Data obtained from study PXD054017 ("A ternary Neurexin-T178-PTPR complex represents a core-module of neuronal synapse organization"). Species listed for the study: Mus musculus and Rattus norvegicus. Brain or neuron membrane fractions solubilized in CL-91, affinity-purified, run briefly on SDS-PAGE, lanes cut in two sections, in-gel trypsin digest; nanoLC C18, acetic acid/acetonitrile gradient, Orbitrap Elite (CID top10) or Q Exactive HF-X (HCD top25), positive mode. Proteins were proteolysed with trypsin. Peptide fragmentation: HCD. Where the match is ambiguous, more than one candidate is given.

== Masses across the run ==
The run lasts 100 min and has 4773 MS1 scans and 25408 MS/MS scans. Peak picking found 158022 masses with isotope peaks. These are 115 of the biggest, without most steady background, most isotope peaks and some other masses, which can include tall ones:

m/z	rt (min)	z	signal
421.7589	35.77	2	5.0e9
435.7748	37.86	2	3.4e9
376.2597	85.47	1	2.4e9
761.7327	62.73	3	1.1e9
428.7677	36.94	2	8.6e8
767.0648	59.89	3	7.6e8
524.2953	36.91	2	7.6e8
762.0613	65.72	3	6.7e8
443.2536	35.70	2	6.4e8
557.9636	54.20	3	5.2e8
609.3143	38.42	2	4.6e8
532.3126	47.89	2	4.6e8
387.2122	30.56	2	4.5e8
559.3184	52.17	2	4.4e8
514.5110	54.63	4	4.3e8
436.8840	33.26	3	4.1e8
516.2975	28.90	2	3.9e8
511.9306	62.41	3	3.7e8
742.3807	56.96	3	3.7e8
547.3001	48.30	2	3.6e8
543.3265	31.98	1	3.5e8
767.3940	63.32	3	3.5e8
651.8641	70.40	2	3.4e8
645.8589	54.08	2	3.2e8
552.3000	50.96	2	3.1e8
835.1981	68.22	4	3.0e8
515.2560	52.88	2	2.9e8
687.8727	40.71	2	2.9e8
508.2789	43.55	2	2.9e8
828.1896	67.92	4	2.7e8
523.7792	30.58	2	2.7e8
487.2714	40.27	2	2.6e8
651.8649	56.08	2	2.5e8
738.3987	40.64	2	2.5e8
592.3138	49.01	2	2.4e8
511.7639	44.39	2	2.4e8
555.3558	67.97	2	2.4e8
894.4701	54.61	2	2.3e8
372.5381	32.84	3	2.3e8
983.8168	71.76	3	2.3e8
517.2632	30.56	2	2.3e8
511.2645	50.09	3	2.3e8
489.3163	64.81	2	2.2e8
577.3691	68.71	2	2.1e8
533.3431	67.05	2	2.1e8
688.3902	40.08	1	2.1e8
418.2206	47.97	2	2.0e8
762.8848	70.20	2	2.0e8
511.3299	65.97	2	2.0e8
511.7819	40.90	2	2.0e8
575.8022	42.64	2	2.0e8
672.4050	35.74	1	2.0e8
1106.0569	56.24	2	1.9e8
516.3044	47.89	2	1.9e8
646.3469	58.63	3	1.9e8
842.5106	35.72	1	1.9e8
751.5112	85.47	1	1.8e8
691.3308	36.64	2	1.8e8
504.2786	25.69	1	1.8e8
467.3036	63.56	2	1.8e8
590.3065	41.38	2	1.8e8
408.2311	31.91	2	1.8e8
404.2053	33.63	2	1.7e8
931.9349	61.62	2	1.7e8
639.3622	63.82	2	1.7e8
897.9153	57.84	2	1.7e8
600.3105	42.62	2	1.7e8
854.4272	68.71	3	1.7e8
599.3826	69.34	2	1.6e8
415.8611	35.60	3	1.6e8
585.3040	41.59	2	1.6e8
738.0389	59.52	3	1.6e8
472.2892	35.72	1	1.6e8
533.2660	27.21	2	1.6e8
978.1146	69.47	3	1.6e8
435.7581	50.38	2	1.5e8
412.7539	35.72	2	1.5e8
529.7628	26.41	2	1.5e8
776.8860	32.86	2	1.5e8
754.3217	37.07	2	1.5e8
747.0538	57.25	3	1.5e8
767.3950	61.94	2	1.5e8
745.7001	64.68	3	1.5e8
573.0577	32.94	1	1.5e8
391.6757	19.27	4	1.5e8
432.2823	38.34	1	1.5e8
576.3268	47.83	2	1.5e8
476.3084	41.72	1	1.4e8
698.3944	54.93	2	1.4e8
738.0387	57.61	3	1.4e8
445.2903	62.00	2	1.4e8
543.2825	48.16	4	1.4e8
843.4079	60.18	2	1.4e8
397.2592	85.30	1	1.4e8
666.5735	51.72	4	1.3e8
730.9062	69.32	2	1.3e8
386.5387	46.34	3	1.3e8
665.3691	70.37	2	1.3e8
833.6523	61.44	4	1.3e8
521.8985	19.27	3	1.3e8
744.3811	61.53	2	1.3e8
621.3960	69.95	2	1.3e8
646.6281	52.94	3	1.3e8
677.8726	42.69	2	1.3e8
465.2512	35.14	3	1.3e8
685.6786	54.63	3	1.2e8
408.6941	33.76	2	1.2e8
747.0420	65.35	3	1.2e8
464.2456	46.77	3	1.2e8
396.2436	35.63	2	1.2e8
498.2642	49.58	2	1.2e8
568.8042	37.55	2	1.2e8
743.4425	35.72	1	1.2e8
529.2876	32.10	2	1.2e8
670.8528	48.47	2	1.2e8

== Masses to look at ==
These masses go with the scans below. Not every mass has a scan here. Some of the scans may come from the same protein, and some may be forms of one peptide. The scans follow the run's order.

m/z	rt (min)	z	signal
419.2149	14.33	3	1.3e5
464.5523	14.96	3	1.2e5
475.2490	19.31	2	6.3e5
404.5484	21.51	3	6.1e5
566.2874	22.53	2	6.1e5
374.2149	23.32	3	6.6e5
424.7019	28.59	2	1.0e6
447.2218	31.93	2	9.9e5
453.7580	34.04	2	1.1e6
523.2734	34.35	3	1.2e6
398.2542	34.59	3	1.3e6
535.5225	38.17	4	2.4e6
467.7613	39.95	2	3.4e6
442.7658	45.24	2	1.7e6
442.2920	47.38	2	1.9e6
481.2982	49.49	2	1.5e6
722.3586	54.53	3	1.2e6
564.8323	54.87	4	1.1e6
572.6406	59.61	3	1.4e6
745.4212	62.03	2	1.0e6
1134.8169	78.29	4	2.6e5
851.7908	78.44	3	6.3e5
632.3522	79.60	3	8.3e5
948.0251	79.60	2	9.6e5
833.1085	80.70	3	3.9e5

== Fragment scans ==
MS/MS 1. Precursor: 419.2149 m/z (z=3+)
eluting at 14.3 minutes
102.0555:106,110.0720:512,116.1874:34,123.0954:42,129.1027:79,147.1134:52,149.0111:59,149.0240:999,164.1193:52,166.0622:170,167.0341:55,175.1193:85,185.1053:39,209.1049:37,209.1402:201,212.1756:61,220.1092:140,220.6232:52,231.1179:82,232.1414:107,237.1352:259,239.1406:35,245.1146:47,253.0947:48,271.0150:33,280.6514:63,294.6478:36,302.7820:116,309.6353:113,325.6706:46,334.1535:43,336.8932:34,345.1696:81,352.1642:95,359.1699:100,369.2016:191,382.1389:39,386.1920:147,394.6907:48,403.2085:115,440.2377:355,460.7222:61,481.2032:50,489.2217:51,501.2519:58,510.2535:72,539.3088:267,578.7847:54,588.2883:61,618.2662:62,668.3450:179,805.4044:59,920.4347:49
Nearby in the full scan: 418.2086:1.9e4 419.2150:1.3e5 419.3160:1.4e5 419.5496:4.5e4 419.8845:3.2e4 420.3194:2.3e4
Identified fragments:
  175.1193 y(1)
  232.1414 y(2)
  369.2016 y(3)
  185.1053 y(3)++
  440.2377 y(4)
  220.6232 y(4)++
  539.3088 y(5)
  668.3450 y(6)
  805.4044 y(7)
  403.2085 y(7)++
  920.4347 y(8)
  460.7222 y(8)++
  510.2535 y(9)++
  578.7847 y(10)++
  386.1920 y(10)+++
  237.1352 b(2)
  588.2883 b(5)
  294.6478 b(5)++
  359.1699 b(6)++
  325.6706 y(6)-H2O++
  394.6907 y(7)-NH3++
  501.2519 y(9)-H2O++
  209.1402 a(2)
  209.1049 internal-AH
  253.0947 internal-DH
  352.1642 internal-HVD
  382.1389 internal-DHE
  481.2032 internal-VDHE
  489.2217 internal-HVDH
  102.0555 immonium E
  110.0720 immonium H
What it could be:
* VHVDHEVAHGR (99%)
Source protein: Elongator complex protein 1 (Elp1, Q8VHU4, Rattus norvegicus)

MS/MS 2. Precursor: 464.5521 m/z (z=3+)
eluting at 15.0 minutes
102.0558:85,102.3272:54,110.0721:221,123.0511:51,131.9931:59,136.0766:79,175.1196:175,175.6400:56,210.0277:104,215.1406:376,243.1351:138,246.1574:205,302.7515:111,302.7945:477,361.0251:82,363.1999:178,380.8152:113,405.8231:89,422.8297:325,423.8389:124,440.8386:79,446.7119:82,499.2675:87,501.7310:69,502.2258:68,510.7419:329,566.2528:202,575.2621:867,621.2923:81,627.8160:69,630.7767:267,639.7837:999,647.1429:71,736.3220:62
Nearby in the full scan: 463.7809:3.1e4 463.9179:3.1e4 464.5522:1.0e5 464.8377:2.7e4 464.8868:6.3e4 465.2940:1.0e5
Identified fragments:
  175.1196 y(1)
  363.1999 y(3)
  621.2923 y(5)
  446.7119 y(7)++
  510.7419 y(8)++
  575.2621 y(9)++
  639.7837 y(10)++
  243.1351 b(2)
  501.7310 y(8)-H2O++
  502.2258 y(8)-NH3++
  566.2528 y(9)-H2O++
  630.7767 y(10)-H2O++
  215.1406 a(2)
  102.0558 immonium E
What it could be:
* LEEQRDEETSR (99%)
Source protein: Unconventional myosin-XVIIIa (Myo18a, D3ZFD0, Rattus norvegicus)

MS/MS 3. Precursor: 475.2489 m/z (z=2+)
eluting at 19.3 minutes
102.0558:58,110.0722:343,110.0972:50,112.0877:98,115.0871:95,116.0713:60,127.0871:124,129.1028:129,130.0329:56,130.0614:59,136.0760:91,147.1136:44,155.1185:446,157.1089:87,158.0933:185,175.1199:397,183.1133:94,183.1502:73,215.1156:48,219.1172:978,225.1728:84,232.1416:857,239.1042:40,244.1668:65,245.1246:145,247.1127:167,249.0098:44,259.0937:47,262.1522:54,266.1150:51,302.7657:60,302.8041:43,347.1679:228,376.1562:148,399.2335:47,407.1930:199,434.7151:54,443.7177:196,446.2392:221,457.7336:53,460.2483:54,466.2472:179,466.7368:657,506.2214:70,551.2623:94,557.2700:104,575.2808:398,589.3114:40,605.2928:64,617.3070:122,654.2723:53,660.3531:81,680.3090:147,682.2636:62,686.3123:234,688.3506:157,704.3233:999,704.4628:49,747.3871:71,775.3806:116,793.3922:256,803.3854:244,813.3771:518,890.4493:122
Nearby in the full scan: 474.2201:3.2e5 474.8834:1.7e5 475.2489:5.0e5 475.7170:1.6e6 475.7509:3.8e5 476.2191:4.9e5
Identified fragments:
  175.1199 y(1)
  262.1522 y(2)
  551.2623 y(5)
  680.3090 y(6)
  793.3922 y(7)
  399.2335 b(3)
  617.3070 b(5)
  688.3506 b(6)
  775.3806 b(7)
  157.1089 y(1)-H2O
  158.0933 y(1)-NH3
  245.1246 y(2)-NH3
  589.3114 a(5)
  660.3531 a(6)
  747.3871 a(7)
  466.2472 precursor-H2O++
  466.7368 precursor-NH3++
  102.0558 immonium E
  112.0877 immonium R-NH3
What it could be:
* RLESMASR (99%)
Source protein: Unconventional myosin-XVIIIa (Myo18a, D3ZFD0, Rattus norvegicus)
Apparently also in the isolation window: M(+15.99)VEEVDGR, charge 2, m/z 475.72; its peaks: y(2) 232.1416, b(2) 247.1127, y(3) 347.1679, b(3) 376.1562, y(4) 446.2392, y(5) 575.2808, y(6) 704.3233

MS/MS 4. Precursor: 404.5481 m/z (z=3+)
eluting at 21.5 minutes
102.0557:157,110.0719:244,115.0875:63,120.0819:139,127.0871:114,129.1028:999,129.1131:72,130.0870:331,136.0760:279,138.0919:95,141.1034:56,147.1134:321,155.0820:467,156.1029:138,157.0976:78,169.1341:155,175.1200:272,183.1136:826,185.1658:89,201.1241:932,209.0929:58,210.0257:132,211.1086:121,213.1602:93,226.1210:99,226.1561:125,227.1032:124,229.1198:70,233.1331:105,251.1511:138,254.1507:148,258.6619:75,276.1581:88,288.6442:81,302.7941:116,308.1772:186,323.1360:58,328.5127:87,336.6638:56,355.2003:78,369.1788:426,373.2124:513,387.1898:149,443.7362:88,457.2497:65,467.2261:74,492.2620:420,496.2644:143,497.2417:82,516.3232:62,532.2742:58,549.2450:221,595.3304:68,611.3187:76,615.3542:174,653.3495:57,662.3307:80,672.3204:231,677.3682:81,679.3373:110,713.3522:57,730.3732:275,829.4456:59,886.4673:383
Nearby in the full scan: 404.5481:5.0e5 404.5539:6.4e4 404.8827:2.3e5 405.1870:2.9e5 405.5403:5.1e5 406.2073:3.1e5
Identified fragments:
  147.1134 y(1)
  276.1581 y(2)
  373.2124 y(3)
  251.1511 y(4)++
  615.3542 y(5)
  308.1772 y(5)++
  730.3732 y(6)
  829.4456 y(7)
  886.4673 y(8)
  443.7362 y(8)++
  492.2620 y(9)++
  328.5127 y(9)+++
  229.1198 b(2)
  129.1028 y(1)-H2O
  130.0870 y(1)-NH3
  355.2003 y(3)-H2O
  713.3522 y(6)-NH3
  211.1086 b(2)-H2O
  102.0557 a(1)
  201.1241 a(2)
  254.1507 internal-VPG
  369.1788 internal-PGVD
  611.3187 internal-PGVDNK
What it could be:
* EVPGVDNKPEK (99%)
Source protein: Adhesion G protein-coupled receptor B1 (Adgrb1, C0HL12, Rattus norvegicus)

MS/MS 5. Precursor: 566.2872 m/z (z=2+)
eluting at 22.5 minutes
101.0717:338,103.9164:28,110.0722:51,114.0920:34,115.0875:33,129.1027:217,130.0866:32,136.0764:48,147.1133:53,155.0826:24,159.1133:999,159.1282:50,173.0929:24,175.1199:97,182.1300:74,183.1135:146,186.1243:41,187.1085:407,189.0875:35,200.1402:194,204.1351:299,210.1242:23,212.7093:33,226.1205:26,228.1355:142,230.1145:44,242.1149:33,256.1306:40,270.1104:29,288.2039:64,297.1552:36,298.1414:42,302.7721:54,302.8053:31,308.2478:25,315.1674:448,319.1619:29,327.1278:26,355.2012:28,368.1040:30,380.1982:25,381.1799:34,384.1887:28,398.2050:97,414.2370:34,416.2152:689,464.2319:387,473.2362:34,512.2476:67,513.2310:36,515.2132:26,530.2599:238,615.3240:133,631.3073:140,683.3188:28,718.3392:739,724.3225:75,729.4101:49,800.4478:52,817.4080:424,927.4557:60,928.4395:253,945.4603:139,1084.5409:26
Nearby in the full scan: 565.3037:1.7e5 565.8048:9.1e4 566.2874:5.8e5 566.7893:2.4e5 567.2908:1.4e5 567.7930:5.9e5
Identified fragments:
  147.1133 y(1)
  204.1351 y(2)
  319.1619 y(3)
  416.2152 y(4)
  530.2599 y(5)
  631.3073 y(6)
  718.3392 y(7)
  817.4080 y(8)
  945.4603 y(9)
  473.2362 y(9)++
  187.1085 b(2)
  315.1674 b(3)
  414.2370 b(4)
  928.4395 b(9)
  129.1027 y(1)-H2O
  130.0866 y(1)-NH3
  186.1243 y(2)-H2O
  398.2050 y(4)-H2O
  512.2476 y(5)-H2O
  513.2310 y(5)-NH3
  927.4557 y(9)-H2O
  464.2319 y(9)-H2O++
  297.1552 b(3)-H2O
  298.1414 b(3)-NH3
  159.1133 a(2)
  189.0875 internal-ST
  200.1402 internal-VQ-CO
  228.1355 internal-VQ
  270.1104 internal-PDG
  101.0717 immonium Q
What it could be:
* SVQVSTNPDGK (99%)
Source protein: Elongator complex protein 1 (Elp1, Q8VHU4, Rattus norvegicus)

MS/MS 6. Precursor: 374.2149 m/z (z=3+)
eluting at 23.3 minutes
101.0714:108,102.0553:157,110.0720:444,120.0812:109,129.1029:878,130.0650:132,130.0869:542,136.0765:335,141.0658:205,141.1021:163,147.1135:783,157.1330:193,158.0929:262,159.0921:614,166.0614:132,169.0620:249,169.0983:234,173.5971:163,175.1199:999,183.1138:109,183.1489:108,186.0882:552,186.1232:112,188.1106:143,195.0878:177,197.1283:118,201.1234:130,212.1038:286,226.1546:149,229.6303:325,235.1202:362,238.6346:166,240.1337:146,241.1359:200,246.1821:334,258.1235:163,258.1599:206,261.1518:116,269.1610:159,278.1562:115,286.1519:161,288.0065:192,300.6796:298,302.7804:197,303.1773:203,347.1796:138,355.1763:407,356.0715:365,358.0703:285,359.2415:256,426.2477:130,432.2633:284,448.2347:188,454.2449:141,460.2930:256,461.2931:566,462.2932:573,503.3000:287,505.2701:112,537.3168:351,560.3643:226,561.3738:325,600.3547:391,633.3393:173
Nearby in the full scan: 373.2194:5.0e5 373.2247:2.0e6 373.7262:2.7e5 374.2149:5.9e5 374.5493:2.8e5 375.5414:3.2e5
Identified fragments:
  147.1135 y(1)
  246.1821 y(2)
  432.2633 y(3)
  503.3000 y(4)
  600.3547 y(5)
  300.6796 y(5)++
  226.1546 b(2)
  129.1029 y(1)-H2O
  130.0869 y(1)-NH3
  173.5971 b(3)-NH3++
  355.1763 internal-PAW
  454.2449 internal-PAWV
  110.0720 immonium H
  159.0921 immonium W
What it could be:
* KPHGTPAWVK (99%)
Source protein: Adhesion G protein-coupled receptor B1 (Adgrb1, C0HL12, Rattus norvegicus)

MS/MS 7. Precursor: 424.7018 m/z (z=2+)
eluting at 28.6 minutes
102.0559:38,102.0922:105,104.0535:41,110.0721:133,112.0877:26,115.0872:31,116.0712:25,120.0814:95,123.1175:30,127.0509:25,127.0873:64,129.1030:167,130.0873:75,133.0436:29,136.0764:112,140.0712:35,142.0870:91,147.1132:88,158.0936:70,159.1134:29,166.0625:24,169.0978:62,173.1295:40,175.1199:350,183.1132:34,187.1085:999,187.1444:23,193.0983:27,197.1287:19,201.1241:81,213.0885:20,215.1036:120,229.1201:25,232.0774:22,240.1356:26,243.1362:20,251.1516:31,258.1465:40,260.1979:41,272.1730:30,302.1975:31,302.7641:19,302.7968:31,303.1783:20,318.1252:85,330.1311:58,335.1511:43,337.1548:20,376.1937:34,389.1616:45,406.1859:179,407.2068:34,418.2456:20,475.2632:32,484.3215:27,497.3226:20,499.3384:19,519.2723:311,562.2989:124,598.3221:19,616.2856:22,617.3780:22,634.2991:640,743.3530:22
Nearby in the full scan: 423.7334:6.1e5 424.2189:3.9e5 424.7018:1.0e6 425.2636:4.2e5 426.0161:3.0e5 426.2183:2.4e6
Identified fragments:
  175.1199 y(1)
  335.1511 y(2)
  406.1859 y(3)
  519.2723 y(4)
  634.2991 y(5)
  215.1036 b(2)
  330.1311 b(3)
  158.0936 y(1)-NH3
  318.1252 y(2)-NH3
  389.1616 y(3)-NH3
  616.2856 y(5)-H2O
  187.1085 a(2)
  201.1241 internal-DL-CO
  229.1201 internal-DL
  232.0774 internal-AC(+57.02)
  112.0877 immonium R-NH3
  133.0436 immonium C(cam)
What it could be:
* DVDLAC(+57.02)R (50%)
* DVDIAC(+57.02)R (50%)
The I/L forms fit the peaks equally well.
Source protein: Adhesion G protein-coupled receptor B1 (Adgrb1, C0HL12, Rattus norvegicus) (or a close relative)

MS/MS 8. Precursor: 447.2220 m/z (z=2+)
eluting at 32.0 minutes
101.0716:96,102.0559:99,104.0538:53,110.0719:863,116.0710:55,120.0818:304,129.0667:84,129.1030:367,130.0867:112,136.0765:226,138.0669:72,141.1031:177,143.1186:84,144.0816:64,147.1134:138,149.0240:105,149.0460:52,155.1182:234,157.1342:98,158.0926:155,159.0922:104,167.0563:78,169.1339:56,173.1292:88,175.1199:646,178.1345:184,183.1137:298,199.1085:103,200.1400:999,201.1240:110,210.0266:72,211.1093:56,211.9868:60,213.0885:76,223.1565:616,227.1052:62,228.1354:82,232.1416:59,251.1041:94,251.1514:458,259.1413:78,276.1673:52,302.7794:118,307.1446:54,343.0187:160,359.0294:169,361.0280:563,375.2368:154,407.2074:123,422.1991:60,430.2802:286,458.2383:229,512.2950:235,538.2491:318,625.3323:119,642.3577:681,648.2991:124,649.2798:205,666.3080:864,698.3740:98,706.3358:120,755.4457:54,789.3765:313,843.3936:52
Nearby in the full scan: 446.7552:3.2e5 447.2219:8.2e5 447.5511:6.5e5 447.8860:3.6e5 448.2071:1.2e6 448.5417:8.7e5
Identified fragments:
  175.1199 y(1)
  276.1673 y(2)
  407.2074 y(3)
  538.2491 y(4)
  666.3080 y(5)
  228.1354 b(2)
  158.0926 y(1)-NH3
  259.1413 y(2)-NH3
  648.2991 y(5)-H2O
  649.2798 y(5)-NH3
  211.1093 b(2)-NH3
  200.1400 a(2)
  101.0716 immonium Q
  104.0538 immonium M
What it could be:
* NIQMMTR (99%)
Source protein: Adhesion G protein-coupled receptor B1 (Adgrb1, C0HL12, Rattus norvegicus)

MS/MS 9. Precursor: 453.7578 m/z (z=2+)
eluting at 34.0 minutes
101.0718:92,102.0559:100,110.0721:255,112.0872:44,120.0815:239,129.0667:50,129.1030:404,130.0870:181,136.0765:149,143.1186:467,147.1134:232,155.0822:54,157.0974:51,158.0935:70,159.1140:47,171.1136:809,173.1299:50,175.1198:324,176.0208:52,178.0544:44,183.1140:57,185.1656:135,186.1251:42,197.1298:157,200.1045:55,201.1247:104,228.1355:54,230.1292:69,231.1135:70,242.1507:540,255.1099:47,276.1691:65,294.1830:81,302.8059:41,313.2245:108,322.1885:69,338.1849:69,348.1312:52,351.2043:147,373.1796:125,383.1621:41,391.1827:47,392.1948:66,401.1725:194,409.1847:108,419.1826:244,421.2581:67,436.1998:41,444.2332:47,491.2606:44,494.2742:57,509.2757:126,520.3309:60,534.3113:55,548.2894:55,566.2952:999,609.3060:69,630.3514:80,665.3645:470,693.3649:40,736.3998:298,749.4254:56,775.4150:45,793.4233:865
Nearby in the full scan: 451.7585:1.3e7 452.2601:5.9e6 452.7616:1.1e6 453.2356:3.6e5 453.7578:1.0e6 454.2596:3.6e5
Identified fragments:
  147.1134 y(1)
  294.1830 y(2)
  351.2043 y(3)
  509.2757 y(5)
  566.2952 y(6)
  665.3645 y(7)
  736.3998 y(8)
  793.4233 y(9)
  171.1136 b(2)
  242.1507 b(3)
  129.1030 y(1)-H2O
  130.0870 y(1)-NH3
  491.2606 y(5)-H2O
  548.2894 y(6)-H2O
  775.4150 y(9)-H2O
  143.1186 a(2)
  101.0718 internal-GA-CO
  129.0667 internal-GA
  157.0974 internal-VG
  228.1355 internal-GAV
  120.0815 immonium F
What it could be:
* LGAVGGTGFK (99%)
Source protein: Elongator complex protein 1 (Elp1, Q8VHU4, Rattus norvegicus)

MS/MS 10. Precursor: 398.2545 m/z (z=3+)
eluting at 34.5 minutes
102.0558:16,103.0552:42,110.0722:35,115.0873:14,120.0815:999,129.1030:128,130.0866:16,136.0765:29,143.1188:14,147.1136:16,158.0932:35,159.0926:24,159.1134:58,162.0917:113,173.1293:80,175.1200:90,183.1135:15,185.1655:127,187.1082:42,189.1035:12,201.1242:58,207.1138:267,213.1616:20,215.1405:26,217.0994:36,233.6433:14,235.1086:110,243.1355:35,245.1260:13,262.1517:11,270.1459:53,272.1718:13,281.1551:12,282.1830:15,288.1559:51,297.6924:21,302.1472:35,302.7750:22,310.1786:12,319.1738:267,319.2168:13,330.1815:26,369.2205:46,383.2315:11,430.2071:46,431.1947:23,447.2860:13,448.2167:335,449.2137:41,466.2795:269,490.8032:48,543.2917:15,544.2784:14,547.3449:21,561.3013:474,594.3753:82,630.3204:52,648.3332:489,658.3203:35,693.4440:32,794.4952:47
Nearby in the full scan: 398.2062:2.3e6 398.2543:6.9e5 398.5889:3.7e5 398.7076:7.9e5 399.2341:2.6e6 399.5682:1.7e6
Identified fragments:
  175.1200 y(1)
  272.1718 y(2)
  369.2205 y(3)
  466.2795 y(4)
  233.6433 y(4)++
  594.3753 y(5)
  297.6924 y(5)++
  693.4440 y(6)
  794.4952 y(7)
  447.2860 y(8)++
  490.8032 y(9)++
  547.3449 y(10)++
  213.1616 b(2)
  158.0932 y(1)-NH3
  282.1830 b(3)-H2O
  185.1655 a(2)
What it could be:
* VISVTVKPPPR (99%)
Source protein: Adhesion G protein-coupled receptor B1 (Adgrb1, C0HL12, Rattus norvegicus)
Apparently also in the isolation window: FSLEGSR, charge 2, m/z 398.21; its peaks: b(2) 235.1086, y(2) 262.1517, y(3) 319.1738, y(4) 448.2167, y(5) 561.3013, y(6) 648.3332

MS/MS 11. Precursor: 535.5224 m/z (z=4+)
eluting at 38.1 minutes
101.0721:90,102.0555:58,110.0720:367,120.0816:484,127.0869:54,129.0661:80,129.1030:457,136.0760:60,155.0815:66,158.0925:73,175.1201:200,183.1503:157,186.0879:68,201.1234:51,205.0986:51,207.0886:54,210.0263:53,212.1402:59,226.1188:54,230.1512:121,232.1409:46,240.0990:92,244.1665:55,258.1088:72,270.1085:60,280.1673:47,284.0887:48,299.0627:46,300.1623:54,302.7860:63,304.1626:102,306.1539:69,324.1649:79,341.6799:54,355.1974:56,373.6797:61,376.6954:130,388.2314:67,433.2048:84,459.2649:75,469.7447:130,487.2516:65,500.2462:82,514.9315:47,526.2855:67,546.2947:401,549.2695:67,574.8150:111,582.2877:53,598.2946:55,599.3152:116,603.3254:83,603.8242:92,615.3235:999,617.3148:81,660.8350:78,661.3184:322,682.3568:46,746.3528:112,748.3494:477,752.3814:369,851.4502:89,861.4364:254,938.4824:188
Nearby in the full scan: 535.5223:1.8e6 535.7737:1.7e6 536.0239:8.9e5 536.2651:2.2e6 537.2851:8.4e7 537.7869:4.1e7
Identified fragments: no assignments
What it could be: unassigned
Part of the spectrum fits: NKQEVM(+15.99)ISDLEER, charge 3, m/z 536.27; its peaks: y(1) 175.1201, y(2) 304.1626, y(3) 433.2048, b(4) 500.2462, b(5) 599.3152, y(5) 661.3184, b(6) 746.3528, y(6) 748.3494, y(7) 861.4364

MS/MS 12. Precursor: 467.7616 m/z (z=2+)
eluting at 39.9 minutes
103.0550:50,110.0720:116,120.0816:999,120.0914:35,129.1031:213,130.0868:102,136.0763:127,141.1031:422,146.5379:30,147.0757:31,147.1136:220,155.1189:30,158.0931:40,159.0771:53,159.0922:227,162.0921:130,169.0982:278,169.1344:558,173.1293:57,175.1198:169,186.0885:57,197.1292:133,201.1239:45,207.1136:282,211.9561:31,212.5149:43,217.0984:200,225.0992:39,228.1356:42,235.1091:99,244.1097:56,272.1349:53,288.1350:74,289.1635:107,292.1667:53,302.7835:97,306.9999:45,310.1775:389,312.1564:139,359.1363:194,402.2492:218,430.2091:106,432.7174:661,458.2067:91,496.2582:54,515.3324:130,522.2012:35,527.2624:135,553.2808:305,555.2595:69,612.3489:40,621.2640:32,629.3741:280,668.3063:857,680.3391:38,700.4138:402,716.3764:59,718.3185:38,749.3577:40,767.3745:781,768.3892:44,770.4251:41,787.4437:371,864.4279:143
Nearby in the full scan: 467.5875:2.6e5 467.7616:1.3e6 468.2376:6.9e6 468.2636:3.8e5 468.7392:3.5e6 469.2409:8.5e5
Identified fragments:
  175.1198 y(1)
  289.1635 y(2)
  402.2492 y(3)
  515.3324 y(4)
  629.3741 y(5)
  700.4138 y(6)
  787.4437 y(7)
  235.1091 b(2)
  158.0931 y(1)-NH3
  272.1349 y(2)-NH3
  612.3489 y(5)-NH3
  770.4251 y(7)-NH3
  217.0984 b(2)-H2O
  288.1350 b(3)-H2O
  207.1136 a(2)
  120.0816 immonium F
What it could be:
* FSANIINR (99%)
Source protein: Glutamate receptor ionotropic, kainate 3 (Grik3, P42264, Rattus norvegicus)
Apparently also in the isolation window: APVDGWYK, charge 2, m/z 468.24; its peaks: y(1) 147.1136, b(2) 169.0982, y(2) 310.1775, y(3) 496.2582, y(4) 553.2808, y(5) 668.3063, y(6) 767.3745, y(7) 864.4279

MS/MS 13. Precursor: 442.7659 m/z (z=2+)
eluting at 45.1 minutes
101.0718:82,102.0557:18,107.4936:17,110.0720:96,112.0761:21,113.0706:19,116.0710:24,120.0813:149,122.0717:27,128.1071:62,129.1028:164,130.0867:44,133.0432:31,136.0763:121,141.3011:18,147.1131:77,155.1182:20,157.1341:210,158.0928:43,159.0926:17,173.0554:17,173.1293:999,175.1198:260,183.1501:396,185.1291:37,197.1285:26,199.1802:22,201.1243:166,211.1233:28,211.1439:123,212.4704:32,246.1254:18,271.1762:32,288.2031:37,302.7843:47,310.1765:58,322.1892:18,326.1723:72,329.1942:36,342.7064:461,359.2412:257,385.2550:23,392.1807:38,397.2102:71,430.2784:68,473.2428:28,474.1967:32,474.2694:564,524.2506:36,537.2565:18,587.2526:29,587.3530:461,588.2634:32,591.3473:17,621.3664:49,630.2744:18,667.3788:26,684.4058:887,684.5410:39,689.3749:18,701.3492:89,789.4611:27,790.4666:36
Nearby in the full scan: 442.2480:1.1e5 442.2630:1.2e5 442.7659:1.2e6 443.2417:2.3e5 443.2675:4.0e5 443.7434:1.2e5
Identified fragments:
  175.1198 y(1)
  288.2031 y(2)
  359.2412 y(3)
  474.2694 y(4)
  587.3530 y(5)
  684.4058 y(6)
  342.7064 y(6)++
  201.1243 b(2)
  158.0928 y(1)-NH3
  271.1762 y(2)-NH3
  667.3788 y(6)-NH3
  173.1293 a(2)
  157.1341 internal-AL-CO
  183.1501 internal-PL-CO
  185.1291 internal-AL
  197.1285 internal-VP
  211.1439 internal-PL
  326.1723 internal-PLD
  397.2102 internal-PLDA
What it could be:
* TVPLDALR (99%)
Source protein: Adhesion G protein-coupled receptor B1 (Adgrb1, C0HL12, Rattus norvegicus)

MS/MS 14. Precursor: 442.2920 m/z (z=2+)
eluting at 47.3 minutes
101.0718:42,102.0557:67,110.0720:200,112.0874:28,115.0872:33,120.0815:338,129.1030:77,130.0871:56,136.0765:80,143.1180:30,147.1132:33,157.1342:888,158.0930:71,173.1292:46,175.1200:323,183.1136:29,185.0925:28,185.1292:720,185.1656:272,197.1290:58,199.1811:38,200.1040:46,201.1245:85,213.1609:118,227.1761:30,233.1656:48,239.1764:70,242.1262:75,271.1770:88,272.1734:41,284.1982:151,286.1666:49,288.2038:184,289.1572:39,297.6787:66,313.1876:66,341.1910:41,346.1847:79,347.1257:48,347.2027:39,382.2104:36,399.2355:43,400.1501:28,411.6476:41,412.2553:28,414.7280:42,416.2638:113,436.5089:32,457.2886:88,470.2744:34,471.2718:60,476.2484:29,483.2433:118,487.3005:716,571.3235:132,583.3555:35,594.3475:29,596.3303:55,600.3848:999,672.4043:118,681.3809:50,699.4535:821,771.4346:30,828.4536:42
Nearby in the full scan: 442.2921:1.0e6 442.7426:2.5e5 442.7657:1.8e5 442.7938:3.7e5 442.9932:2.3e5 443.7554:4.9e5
Identified fragments:
  175.1200 y(1)
  288.2038 y(2)
  416.2638 y(3)
  487.3005 y(4)
  600.3848 y(5)
  699.4535 y(6)
  185.1292 b(2)
  284.1982 b(3)
  158.0930 y(1)-NH3
  271.1770 y(2)-NH3
  399.2355 y(3)-NH3
  470.2744 y(4)-NH3
  583.3555 y(5)-NH3
  157.1342 a(2)
  185.1656 internal-LV-CO
  200.1040 internal-AQ
  213.1609 internal-LV
  313.1876 internal-LAQ
  412.2553 internal-VLAQ
  101.0718 immonium Q
  112.0874 immonium R-NH3
What it could be:
* ALVLAQIR (99%)
Source protein: Elongator complex protein 1 (Elp1, Q8VHU4, Rattus norvegicus)

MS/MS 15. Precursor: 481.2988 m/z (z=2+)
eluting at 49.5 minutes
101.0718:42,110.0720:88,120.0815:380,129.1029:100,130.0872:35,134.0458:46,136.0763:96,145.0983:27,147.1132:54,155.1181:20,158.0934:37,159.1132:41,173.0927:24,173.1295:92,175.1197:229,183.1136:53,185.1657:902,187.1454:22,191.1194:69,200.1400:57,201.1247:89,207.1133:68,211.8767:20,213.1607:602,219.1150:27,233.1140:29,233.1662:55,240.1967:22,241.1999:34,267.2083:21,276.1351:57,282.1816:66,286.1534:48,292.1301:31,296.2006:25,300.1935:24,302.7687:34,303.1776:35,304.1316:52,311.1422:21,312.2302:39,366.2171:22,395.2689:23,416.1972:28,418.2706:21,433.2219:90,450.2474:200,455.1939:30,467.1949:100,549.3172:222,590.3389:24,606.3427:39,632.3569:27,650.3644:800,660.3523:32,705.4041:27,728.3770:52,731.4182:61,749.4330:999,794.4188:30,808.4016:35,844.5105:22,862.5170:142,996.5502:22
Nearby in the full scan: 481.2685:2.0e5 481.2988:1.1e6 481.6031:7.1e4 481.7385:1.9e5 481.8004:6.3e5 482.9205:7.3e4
Identified fragments:
  175.1197 y(1)
  303.1776 y(2)
  450.2474 y(3)
  549.3172 y(4)
  650.3644 y(5)
  749.4330 y(6)
  862.5170 y(7)
  213.1607 b(2)
  312.2302 b(3)
  158.0934 y(1)-NH3
  286.1534 y(2)-NH3
  433.2219 y(3)-NH3
  632.3569 y(5)-H2O
  731.4182 y(6)-H2O
  366.2171 y(6)-H2O++
  844.5105 y(7)-H2O
  395.2689 b(4)-H2O
  185.1657 a(2)
  173.1295 internal-VT-CO
  183.1136 internal-VT-H2O
  201.1247 internal-VT
  276.1351 internal-FQ
  282.1816 internal-VTV-H2O
  300.1935 internal-VTV
  101.0718 immonium Q
  120.0815 immonium F
What it could be:
* VLVTVFQR (99%)
Source protein: Elongator complex protein 1 (Elp1, Q8VHU4, Rattus norvegicus)

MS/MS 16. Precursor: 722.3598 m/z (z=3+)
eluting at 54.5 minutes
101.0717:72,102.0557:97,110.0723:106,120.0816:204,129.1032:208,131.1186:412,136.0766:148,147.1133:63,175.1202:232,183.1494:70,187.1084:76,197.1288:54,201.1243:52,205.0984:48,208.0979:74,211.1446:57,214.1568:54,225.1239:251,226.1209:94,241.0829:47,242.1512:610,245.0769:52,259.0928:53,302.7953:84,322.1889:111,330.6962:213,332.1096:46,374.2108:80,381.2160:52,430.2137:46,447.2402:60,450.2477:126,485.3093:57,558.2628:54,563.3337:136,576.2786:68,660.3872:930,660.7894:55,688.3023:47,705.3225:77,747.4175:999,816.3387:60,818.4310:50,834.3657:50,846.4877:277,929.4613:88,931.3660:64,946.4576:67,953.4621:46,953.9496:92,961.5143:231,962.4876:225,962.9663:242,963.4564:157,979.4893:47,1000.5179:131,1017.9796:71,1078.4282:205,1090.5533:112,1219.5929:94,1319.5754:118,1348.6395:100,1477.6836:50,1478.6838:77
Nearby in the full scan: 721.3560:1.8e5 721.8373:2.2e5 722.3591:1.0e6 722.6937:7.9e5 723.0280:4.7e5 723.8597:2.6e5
Identified fragments:
  175.1202 y(1)
  322.1889 y(2)
  450.2477 y(3)
  563.3337 y(4)
  660.3872 y(5)
  330.6962 y(5)++
  747.4175 y(6)
  374.2108 y(6)++
  846.4877 y(7)
  961.5143 y(8)
  1090.5533 y(9)
  1219.5929 y(10)
  1348.6395 y(11)
  1477.6836 y(12)
  242.1512 b(2)
  946.4576 b(8)
  1319.5754 b(11)
  953.4621 y(16)-H2O++
  953.9496 y(16)-NH3++
  1017.9796 y(17)-NH3++
  225.1239 b(2)-NH3
  214.1568 a(2)
  183.1494 internal-PL-CO
  187.1084 internal-VS
  205.0984 internal-FG
  211.1446 internal-PL
  241.0829 internal-EE-H2O
  245.0769 internal-ED
  259.0928 internal-EE
  447.2402 internal-FGNK
  101.0717 immonium Q
  102.0557 immonium E
  120.0816 immonium F
  1478.6838 y(12) M+1
What it could be:
* IQFGNKEEEEDVSPLQFR (99%)
Source protein: Elongator complex protein 1 (Elp1, Q8VHU4, Rattus norvegicus)

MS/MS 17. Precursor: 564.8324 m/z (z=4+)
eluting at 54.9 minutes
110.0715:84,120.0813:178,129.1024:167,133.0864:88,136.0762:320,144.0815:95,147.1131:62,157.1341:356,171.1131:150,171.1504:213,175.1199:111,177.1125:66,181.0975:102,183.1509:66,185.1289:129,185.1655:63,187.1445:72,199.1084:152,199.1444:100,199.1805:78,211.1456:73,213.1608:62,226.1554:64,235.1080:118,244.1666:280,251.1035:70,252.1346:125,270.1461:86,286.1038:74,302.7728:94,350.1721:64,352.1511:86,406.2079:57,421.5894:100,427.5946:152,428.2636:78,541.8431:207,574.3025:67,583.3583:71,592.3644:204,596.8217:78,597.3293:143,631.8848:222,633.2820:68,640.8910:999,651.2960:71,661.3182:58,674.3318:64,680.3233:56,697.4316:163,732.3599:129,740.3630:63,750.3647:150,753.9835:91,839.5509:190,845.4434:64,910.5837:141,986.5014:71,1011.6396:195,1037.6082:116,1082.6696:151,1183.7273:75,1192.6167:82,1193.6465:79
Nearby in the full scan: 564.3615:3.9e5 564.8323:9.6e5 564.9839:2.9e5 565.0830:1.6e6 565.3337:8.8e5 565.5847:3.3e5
Identified fragments:
  147.1131 y(1)
  244.1666 y(2)
  839.5509 y(7)
  910.5837 y(8)
  1011.6396 y(9)
  1082.6696 y(10)
  541.8431 y(10)++
  1183.7273 y(11)
  592.3644 y(11)++
  640.8910 y(12)++
  427.5946 y(12)+++
  697.4316 y(13)++
  753.9835 y(14)++
  185.1289 b(2)
  651.2960 b(6)
  750.3647 b(7)
  129.1024 y(1)-H2O
  226.1554 y(2)-H2O
  583.3583 y(11)-H2O++
  631.8848 y(12)-H2O++
  633.2820 b(6)-H2O
  732.3599 b(7)-H2O
  845.4434 b(8)-H2O
  157.1341 a(2)
  171.1131 internal-PT-CO
  181.0975 internal-PT-H2O
  183.1509 internal-LP-CO
  185.1655 internal-VI-CO
  199.1084 internal-PT
  211.1456 internal-LP
  213.1608 internal-VI
  251.1035 internal-SY
  252.1346 internal-PTA-H2O
  270.1461 internal-PTA
  350.1721 internal-SYV
  352.1511 internal-TSY
  136.0762 immonium Y
What it could be:
* ALDTSYVILPTATATLRPKPK (99%)
Source protein: Adhesion G protein-coupled receptor B1 (Adgrb1, C0HL12, Rattus norvegicus)

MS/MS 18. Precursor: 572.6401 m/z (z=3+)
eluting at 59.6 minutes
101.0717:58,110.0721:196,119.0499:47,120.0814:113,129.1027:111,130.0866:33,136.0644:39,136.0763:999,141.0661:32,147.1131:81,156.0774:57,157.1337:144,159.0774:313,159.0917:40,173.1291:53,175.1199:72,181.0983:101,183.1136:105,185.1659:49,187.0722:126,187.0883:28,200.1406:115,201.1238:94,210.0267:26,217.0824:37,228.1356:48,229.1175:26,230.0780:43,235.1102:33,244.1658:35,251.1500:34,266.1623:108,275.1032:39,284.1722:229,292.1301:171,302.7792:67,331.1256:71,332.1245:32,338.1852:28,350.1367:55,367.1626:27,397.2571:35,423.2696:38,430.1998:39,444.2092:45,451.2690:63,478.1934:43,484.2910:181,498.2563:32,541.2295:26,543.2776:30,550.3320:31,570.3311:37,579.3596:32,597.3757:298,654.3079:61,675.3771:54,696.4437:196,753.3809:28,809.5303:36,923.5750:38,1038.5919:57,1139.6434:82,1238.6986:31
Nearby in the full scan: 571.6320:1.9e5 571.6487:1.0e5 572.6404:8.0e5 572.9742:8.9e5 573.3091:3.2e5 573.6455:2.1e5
Identified fragments:
  147.1131 y(1)
  284.1722 y(2)
  397.2571 y(3)
  484.2910 y(4)
  597.3757 y(5)
  696.4437 y(6)
  809.5303 y(7)
  923.5750 y(8)
  1038.5919 y(9)
  1139.6434 y(10)
  570.3311 y(10)++
  1238.6986 y(11)
  187.0722 b(2)
  350.1367 b(3)
  478.1934 b(4)
  129.1027 y(1)-H2O
  130.0866 y(1)-NH3
  266.1623 y(2)-H2O
  579.3596 y(5)-H2O
  675.3771 y(12)-NH3++
  332.1245 b(3)-H2O
  159.0774 a(2)
  173.1291 internal-VT-CO
  183.1136 internal-VT-H2O
  200.1406 internal-QV-CO
  201.1238 internal-VT
  217.0824 internal-TD
  228.1356 internal-QV
  230.0780 internal-DN
  235.1102 internal-AY
  251.1500 internal-IH
  292.1301 internal-YQ
  331.1256 internal-TDN
  338.1852 internal-SIH
  444.2092 internal-QVTD
  451.2690 internal-LSIH
  101.0717 immonium Q
  110.0721 immonium H
  136.0763 immonium Y
What it could be:
* DAYQVTDNLVLSIHK (99%)
Source protein: Adhesion G protein-coupled receptor B1 (Adgrb1, C0HL12, Rattus norvegicus)

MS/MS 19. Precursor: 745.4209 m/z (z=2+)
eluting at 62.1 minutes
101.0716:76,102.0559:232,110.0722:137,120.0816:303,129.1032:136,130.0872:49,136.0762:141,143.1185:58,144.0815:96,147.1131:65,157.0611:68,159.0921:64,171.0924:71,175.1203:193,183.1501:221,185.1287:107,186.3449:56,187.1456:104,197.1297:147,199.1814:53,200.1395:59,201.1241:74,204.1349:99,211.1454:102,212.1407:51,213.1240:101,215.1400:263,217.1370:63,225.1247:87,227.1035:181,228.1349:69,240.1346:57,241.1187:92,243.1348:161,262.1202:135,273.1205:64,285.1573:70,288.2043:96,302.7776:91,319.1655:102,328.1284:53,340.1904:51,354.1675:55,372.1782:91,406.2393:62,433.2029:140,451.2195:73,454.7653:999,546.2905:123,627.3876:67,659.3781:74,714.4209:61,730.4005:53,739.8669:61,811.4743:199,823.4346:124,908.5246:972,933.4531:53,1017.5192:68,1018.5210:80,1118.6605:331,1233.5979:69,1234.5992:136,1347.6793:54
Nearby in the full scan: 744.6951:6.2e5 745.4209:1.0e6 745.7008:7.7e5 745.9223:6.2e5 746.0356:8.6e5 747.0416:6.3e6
Identified fragments:
  175.1203 y(1)
  288.2043 y(2)
  627.3876 y(5)
  714.4209 y(6)
  811.4743 y(7)
  406.2393 y(7)++
  908.5246 y(8)
  454.7653 y(8)++
  1118.6605 y(10)
  243.1348 b(2)
  372.1782 b(3)
  225.1247 b(2)-H2O
  354.1675 b(3)-H2O
  451.2195 b(4)-H2O
  102.0559 a(1)
  215.1400 a(2)
  183.1501 internal-PL-CO
  211.1454 internal-PL
  227.1035 internal-EP
  340.1904 internal-LEP
What it could be:
* ELEPLPPSPLELR (99%)
Source protein: Adhesion G protein-coupled receptor B1 (Adgrb1, C0HL12, Rattus norvegicus)
Apparently also in the isolation window: FNVGTDDIAIEESNAIINDGK, charge 3, m/z 745.70; its peaks: y(1) 147.1131, y(2) 204.1349, b(2) 262.1202, y(3) 319.1655, y(4) 433.2029, y(5) 546.2905, y(6) 659.3781

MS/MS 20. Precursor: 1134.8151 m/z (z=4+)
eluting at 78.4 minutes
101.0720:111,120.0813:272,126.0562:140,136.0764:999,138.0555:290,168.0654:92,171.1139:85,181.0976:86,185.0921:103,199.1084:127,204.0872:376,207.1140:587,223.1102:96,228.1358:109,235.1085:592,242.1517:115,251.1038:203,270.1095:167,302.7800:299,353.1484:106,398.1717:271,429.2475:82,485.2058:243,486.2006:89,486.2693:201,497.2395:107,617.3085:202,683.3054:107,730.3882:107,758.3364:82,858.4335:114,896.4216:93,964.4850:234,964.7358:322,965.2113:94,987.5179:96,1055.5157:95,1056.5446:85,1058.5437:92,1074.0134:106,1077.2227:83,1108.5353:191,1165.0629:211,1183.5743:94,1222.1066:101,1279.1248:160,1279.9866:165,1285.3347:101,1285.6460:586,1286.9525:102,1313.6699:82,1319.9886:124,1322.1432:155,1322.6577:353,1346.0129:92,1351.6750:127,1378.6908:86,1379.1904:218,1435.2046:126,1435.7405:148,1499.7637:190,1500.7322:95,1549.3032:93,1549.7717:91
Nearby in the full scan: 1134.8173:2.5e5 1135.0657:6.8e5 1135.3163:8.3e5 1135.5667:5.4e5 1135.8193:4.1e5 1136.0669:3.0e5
Identified fragments:
  429.2475 y(4)
  486.2693 y(5)
  617.3085 y(6)
  730.3882 y(7)
  858.4335 y(8)
  1058.5437 y(10)
  1108.5353 y(19)++
  1165.0629 y(20)++
  1322.1432 y(23)++
  1378.6908 y(24)++
  1435.2046 y(25)++
  1285.3347 y(34)+++
  235.1085 b(2)
  398.1717 b(3)
  485.2058 b(4)
  683.3054 b(6)
  207.1140 a(2)
  171.1139 internal-PT-CO
  181.0976 internal-PT-H2O
  185.0921 internal-SP
  199.1084 internal-PT
  223.1102 internal-YS-CO
  228.1358 internal-VQ
  242.1517 internal-QI
  251.1038 internal-YS
  270.1095 internal-PGD
  497.2395 internal-PGDVQ
  101.0720 immonium Q
  120.0813 immonium F
  136.0764 immonium Y
  1379.1904 y(24)++ M+1
What it could be:
* AYYSPTPGDVQNFVQIISNLLAEENRDKWEEAQLMGPNAK (90%)
Source protein: Adhesion G protein-coupled receptor B1 (Adgrb1, C0HL12, Rattus norvegicus)

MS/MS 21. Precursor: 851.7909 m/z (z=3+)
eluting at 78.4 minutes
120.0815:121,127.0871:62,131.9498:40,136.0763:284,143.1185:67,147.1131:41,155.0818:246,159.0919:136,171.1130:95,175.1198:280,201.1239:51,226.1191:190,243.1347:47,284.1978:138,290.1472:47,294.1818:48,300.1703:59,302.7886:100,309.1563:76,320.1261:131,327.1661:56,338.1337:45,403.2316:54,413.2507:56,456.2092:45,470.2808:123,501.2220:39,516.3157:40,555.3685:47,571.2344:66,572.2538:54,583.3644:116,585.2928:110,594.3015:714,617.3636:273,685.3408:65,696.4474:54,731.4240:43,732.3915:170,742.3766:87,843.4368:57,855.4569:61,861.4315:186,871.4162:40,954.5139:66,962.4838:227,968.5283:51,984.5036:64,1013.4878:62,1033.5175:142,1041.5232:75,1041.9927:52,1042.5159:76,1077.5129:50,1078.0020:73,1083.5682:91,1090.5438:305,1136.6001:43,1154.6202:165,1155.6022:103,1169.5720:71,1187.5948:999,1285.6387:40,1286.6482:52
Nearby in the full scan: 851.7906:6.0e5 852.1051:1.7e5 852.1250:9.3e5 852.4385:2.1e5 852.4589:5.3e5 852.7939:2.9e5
Identified fragments:
  175.1198 y(1)
  290.1472 y(2)
  403.2316 y(3)
  516.3157 y(4)
  617.3636 y(5)
  732.3915 y(6)
  861.4315 y(7)
  962.4838 y(8)
  1033.5175 y(9)
  1090.5438 y(10)
  1187.5948 y(11)
  594.3015 y(11)++
  171.1130 b(2)
  284.1978 b(3)
  470.2808 b(4)
  583.3644 b(5)
  696.4474 b(6)
  1083.5682 b(9)
  1154.6202 b(10)
  585.2928 y(11)-H2O++
  1136.6001 b(10)-H2O
  143.1185 a(2)
  555.3685 a(5)
  127.0871 internal-PG-CO
  155.0818 internal-PG
  226.1191 internal-PGA
  243.1347 internal-LE
  300.1703 internal-LW
  327.1661 internal-PGAT
  456.2092 internal-PGATE
  501.2220 internal-LEEE
  571.2344 internal-PGATED
  159.0919 immonium W
What it could be:
* GLLWLLEEEALVPGATEDTLLDR (99%)
Source protein: Unconventional myosin-XVIIIa (Myo18a, D3ZFD0, Rattus norvegicus)

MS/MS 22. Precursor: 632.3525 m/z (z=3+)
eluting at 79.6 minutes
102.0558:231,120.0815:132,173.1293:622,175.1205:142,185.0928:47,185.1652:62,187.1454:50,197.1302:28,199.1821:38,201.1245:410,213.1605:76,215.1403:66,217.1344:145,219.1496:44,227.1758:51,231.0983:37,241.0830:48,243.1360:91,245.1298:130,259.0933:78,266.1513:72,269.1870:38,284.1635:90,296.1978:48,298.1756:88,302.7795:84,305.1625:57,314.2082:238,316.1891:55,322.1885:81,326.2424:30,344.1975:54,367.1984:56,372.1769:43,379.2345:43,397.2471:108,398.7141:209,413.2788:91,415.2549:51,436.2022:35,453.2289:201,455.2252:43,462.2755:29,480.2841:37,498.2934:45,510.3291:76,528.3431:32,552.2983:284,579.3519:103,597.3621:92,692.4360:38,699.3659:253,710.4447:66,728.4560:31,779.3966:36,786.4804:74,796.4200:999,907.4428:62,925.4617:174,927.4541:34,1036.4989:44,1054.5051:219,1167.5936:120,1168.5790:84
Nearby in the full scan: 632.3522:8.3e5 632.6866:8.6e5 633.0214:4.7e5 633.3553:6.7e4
Identified fragments:
  175.1205 y(1)
  322.1885 y(2)
  453.2289 y(3)
  552.2983 y(4)
  699.3659 y(5)
  796.4200 y(6)
  398.7141 y(6)++
  925.4617 y(7)
  1054.5051 y(8)
  1167.5936 y(9)
  201.1245 b(2)
  314.2082 b(3)
  413.2788 b(4)
  728.4560 b(7)
  305.1625 y(2)-NH3
  436.2022 y(3)-NH3
  779.3966 y(6)-NH3
  1036.4989 y(8)-H2O
  296.1978 b(3)-H2O
  597.3621 b(6)-H2O
  710.4447 b(7)-H2O
  173.1293 a(2)
  185.1652 internal-IV-CO
  187.1454 internal-TL-CO
  197.1302 internal-TL-H2O
  199.1821 internal-LI-CO
  213.1605 internal-IV
  215.1403 internal-TL
  217.1344 internal-PF-CO
  227.1758 internal-LI
  231.0983 internal-EE-CO
  241.0830 internal-EE-H2O
  243.1360 internal-LE
  245.1298 internal-PF
  259.0933 internal-EE
  298.1756 internal-TTL-H2O
  316.1891 internal-TTL
  326.2424 internal-LIV
  344.1975 internal-PFV
  372.1769 internal-LEE
  415.2549 internal-IVTT
  102.0558 immonium E
  120.0815 immonium F
What it could be:
* SLIVTTLLEEPFVMFR (99%)
Source protein: Glutamate receptor ionotropic, kainate 3 (Grik3, P42264, Rattus norvegicus)

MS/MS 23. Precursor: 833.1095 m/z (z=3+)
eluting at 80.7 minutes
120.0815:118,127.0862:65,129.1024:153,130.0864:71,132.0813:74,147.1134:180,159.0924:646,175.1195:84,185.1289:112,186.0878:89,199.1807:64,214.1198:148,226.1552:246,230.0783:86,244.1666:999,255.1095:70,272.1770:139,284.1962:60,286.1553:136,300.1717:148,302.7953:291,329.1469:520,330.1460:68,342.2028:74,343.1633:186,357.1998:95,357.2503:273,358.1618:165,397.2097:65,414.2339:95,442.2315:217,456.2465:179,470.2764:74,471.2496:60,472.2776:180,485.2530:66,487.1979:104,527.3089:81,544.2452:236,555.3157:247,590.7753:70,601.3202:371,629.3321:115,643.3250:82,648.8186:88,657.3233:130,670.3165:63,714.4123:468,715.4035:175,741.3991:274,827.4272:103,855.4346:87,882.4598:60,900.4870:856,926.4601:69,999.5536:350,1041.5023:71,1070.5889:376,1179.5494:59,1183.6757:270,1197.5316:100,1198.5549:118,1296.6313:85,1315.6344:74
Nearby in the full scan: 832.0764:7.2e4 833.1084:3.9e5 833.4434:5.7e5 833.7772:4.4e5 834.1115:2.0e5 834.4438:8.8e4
Identified fragments:
  147.1134 y(1)
  244.1666 y(2)
  357.2503 y(3)
  472.2776 y(4)
  601.3202 y(5)
  714.4123 y(6)
  900.4870 y(7)
  999.5536 y(8)
  1070.5889 y(9)
  1183.6757 y(10)
  214.1198 b(2)
  329.1469 b(3)
  442.2315 b(4)
  555.3157 b(5)
  741.3991 b(6)
  855.4346 b(7)
  1041.5023 b(9)
  129.1024 y(1)-H2O
  130.0864 y(1)-NH3
  226.1552 y(2)-H2O
  1296.6313 b(12)-H2O
  414.2339 a(4)
  827.4272 precursor-NH3+++
  185.1289 internal-LA
  186.0878 internal-NA
  230.0783 internal-ND
  272.1770 internal-LW-CO
  284.1962 internal-VLA
  286.1553 internal-VW
  300.1717 internal-LW
  342.2028 internal-DLL
  343.1633 internal-NDL
  358.1618 internal-LED
  456.2465 internal-NDLL
  470.2764 internal-LAVW
  471.2496 internal-LEDL
  485.2530 internal-LWNA
  487.1979 internal-WNAD
  544.2452 internal-WLED
  159.0924 immonium W
What it could be:
* VNDLLWNADSSVLAVWLEDLPK (99%)
Source protein: Elongator complex protein 1 (Elp1, Q8VHU4, Rattus norvegicus)

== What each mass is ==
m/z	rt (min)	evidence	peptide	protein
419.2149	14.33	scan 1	VHVDHEVAHGR	Elp1
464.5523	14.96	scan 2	LEEQRDEETSR	Myo18a
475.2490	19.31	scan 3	RLESMASR	Myo18a
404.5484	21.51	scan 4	EVPGVDNKPEK	Adgrb1
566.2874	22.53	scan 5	SVQVSTNPDGK	Elp1
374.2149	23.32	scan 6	KPHGTPAWVK	Adgrb1
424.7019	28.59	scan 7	DVDLAC(+57.02)R (I or L uncertain)	Adgrb1 (or a close relative)
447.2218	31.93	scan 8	NIQMMTR	Adgrb1
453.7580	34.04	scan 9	LGAVGGTGFK	Elp1
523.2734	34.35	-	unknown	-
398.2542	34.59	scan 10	VISVTVKPPPR	Adgrb1
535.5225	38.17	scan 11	unknown	-
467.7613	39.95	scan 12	FSANIINR	Grik3
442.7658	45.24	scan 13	TVPLDALR	Adgrb1
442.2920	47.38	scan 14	ALVLAQIR	Elp1
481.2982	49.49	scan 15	VLVTVFQR	Elp1
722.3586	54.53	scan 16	IQFGNKEEEEDVSPLQFR	Elp1
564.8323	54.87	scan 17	ALDTSYVILPTATATLRPKPK	Adgrb1
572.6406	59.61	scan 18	DAYQVTDNLVLSIHK	Adgrb1
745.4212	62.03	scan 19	ELEPLPPSPLELR	Adgrb1
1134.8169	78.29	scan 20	AYYSPTPGDVQNFVQIISNLLAEENRDKWEEAQLMGPNAK	Adgrb1
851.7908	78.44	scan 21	GLLWLLEEEALVPGATEDTLLDR	Myo18a
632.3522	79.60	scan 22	SLIVTTLLEEPFVMFR	Grik3
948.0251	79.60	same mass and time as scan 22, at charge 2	SLIVTTLLEEPFVMFR	Grik3
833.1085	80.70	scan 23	VNDLLWNADSSVLAVWLEDLPK	Elp1

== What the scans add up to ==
- Scans 1, 5, 9, 14, 15, 16 and 23: 7 peptides of Elongator complex protein 1 (Elp1, Q8VHU4, Rattus norvegicus). These scans cover residues 289-310, 399-406, 463-472, 486-503, 722-729, 803-813 and 1150-1160 of its 1331 residues.
- Scans 2, 3 and 21: 3 peptides of Unconventional myosin-XVIIIa (Myo18a, D3ZFD0, Rattus norvegicus). These scans cover residues 878-900, 1170-1180 and 1830-1837 of its 2044 residues.
- Scans 4, 6, 7, 8, 10, 13, 17, 18, 19 and 20: 10 peptides of Adhesion G protein-coupled receptor B1 (Adgrb1, C0HL12, Rattus norvegicus). These scans cover residues 637-643, 696-735, 757-771, 848-858, 907-914, 1224-1230, 1334-1354, 1505-1515, 1529-1538 and 1540-1552 of its 1577 residues. 1 of the peptides could also come from a close relative.
- Scans 12 and 22: 2 peptides of Glutamate receptor ionotropic, kainate 3 (Grik3, P42264, Rattus norvegicus). These scans cover residues 62-69 and 435-450 of its 919 residues.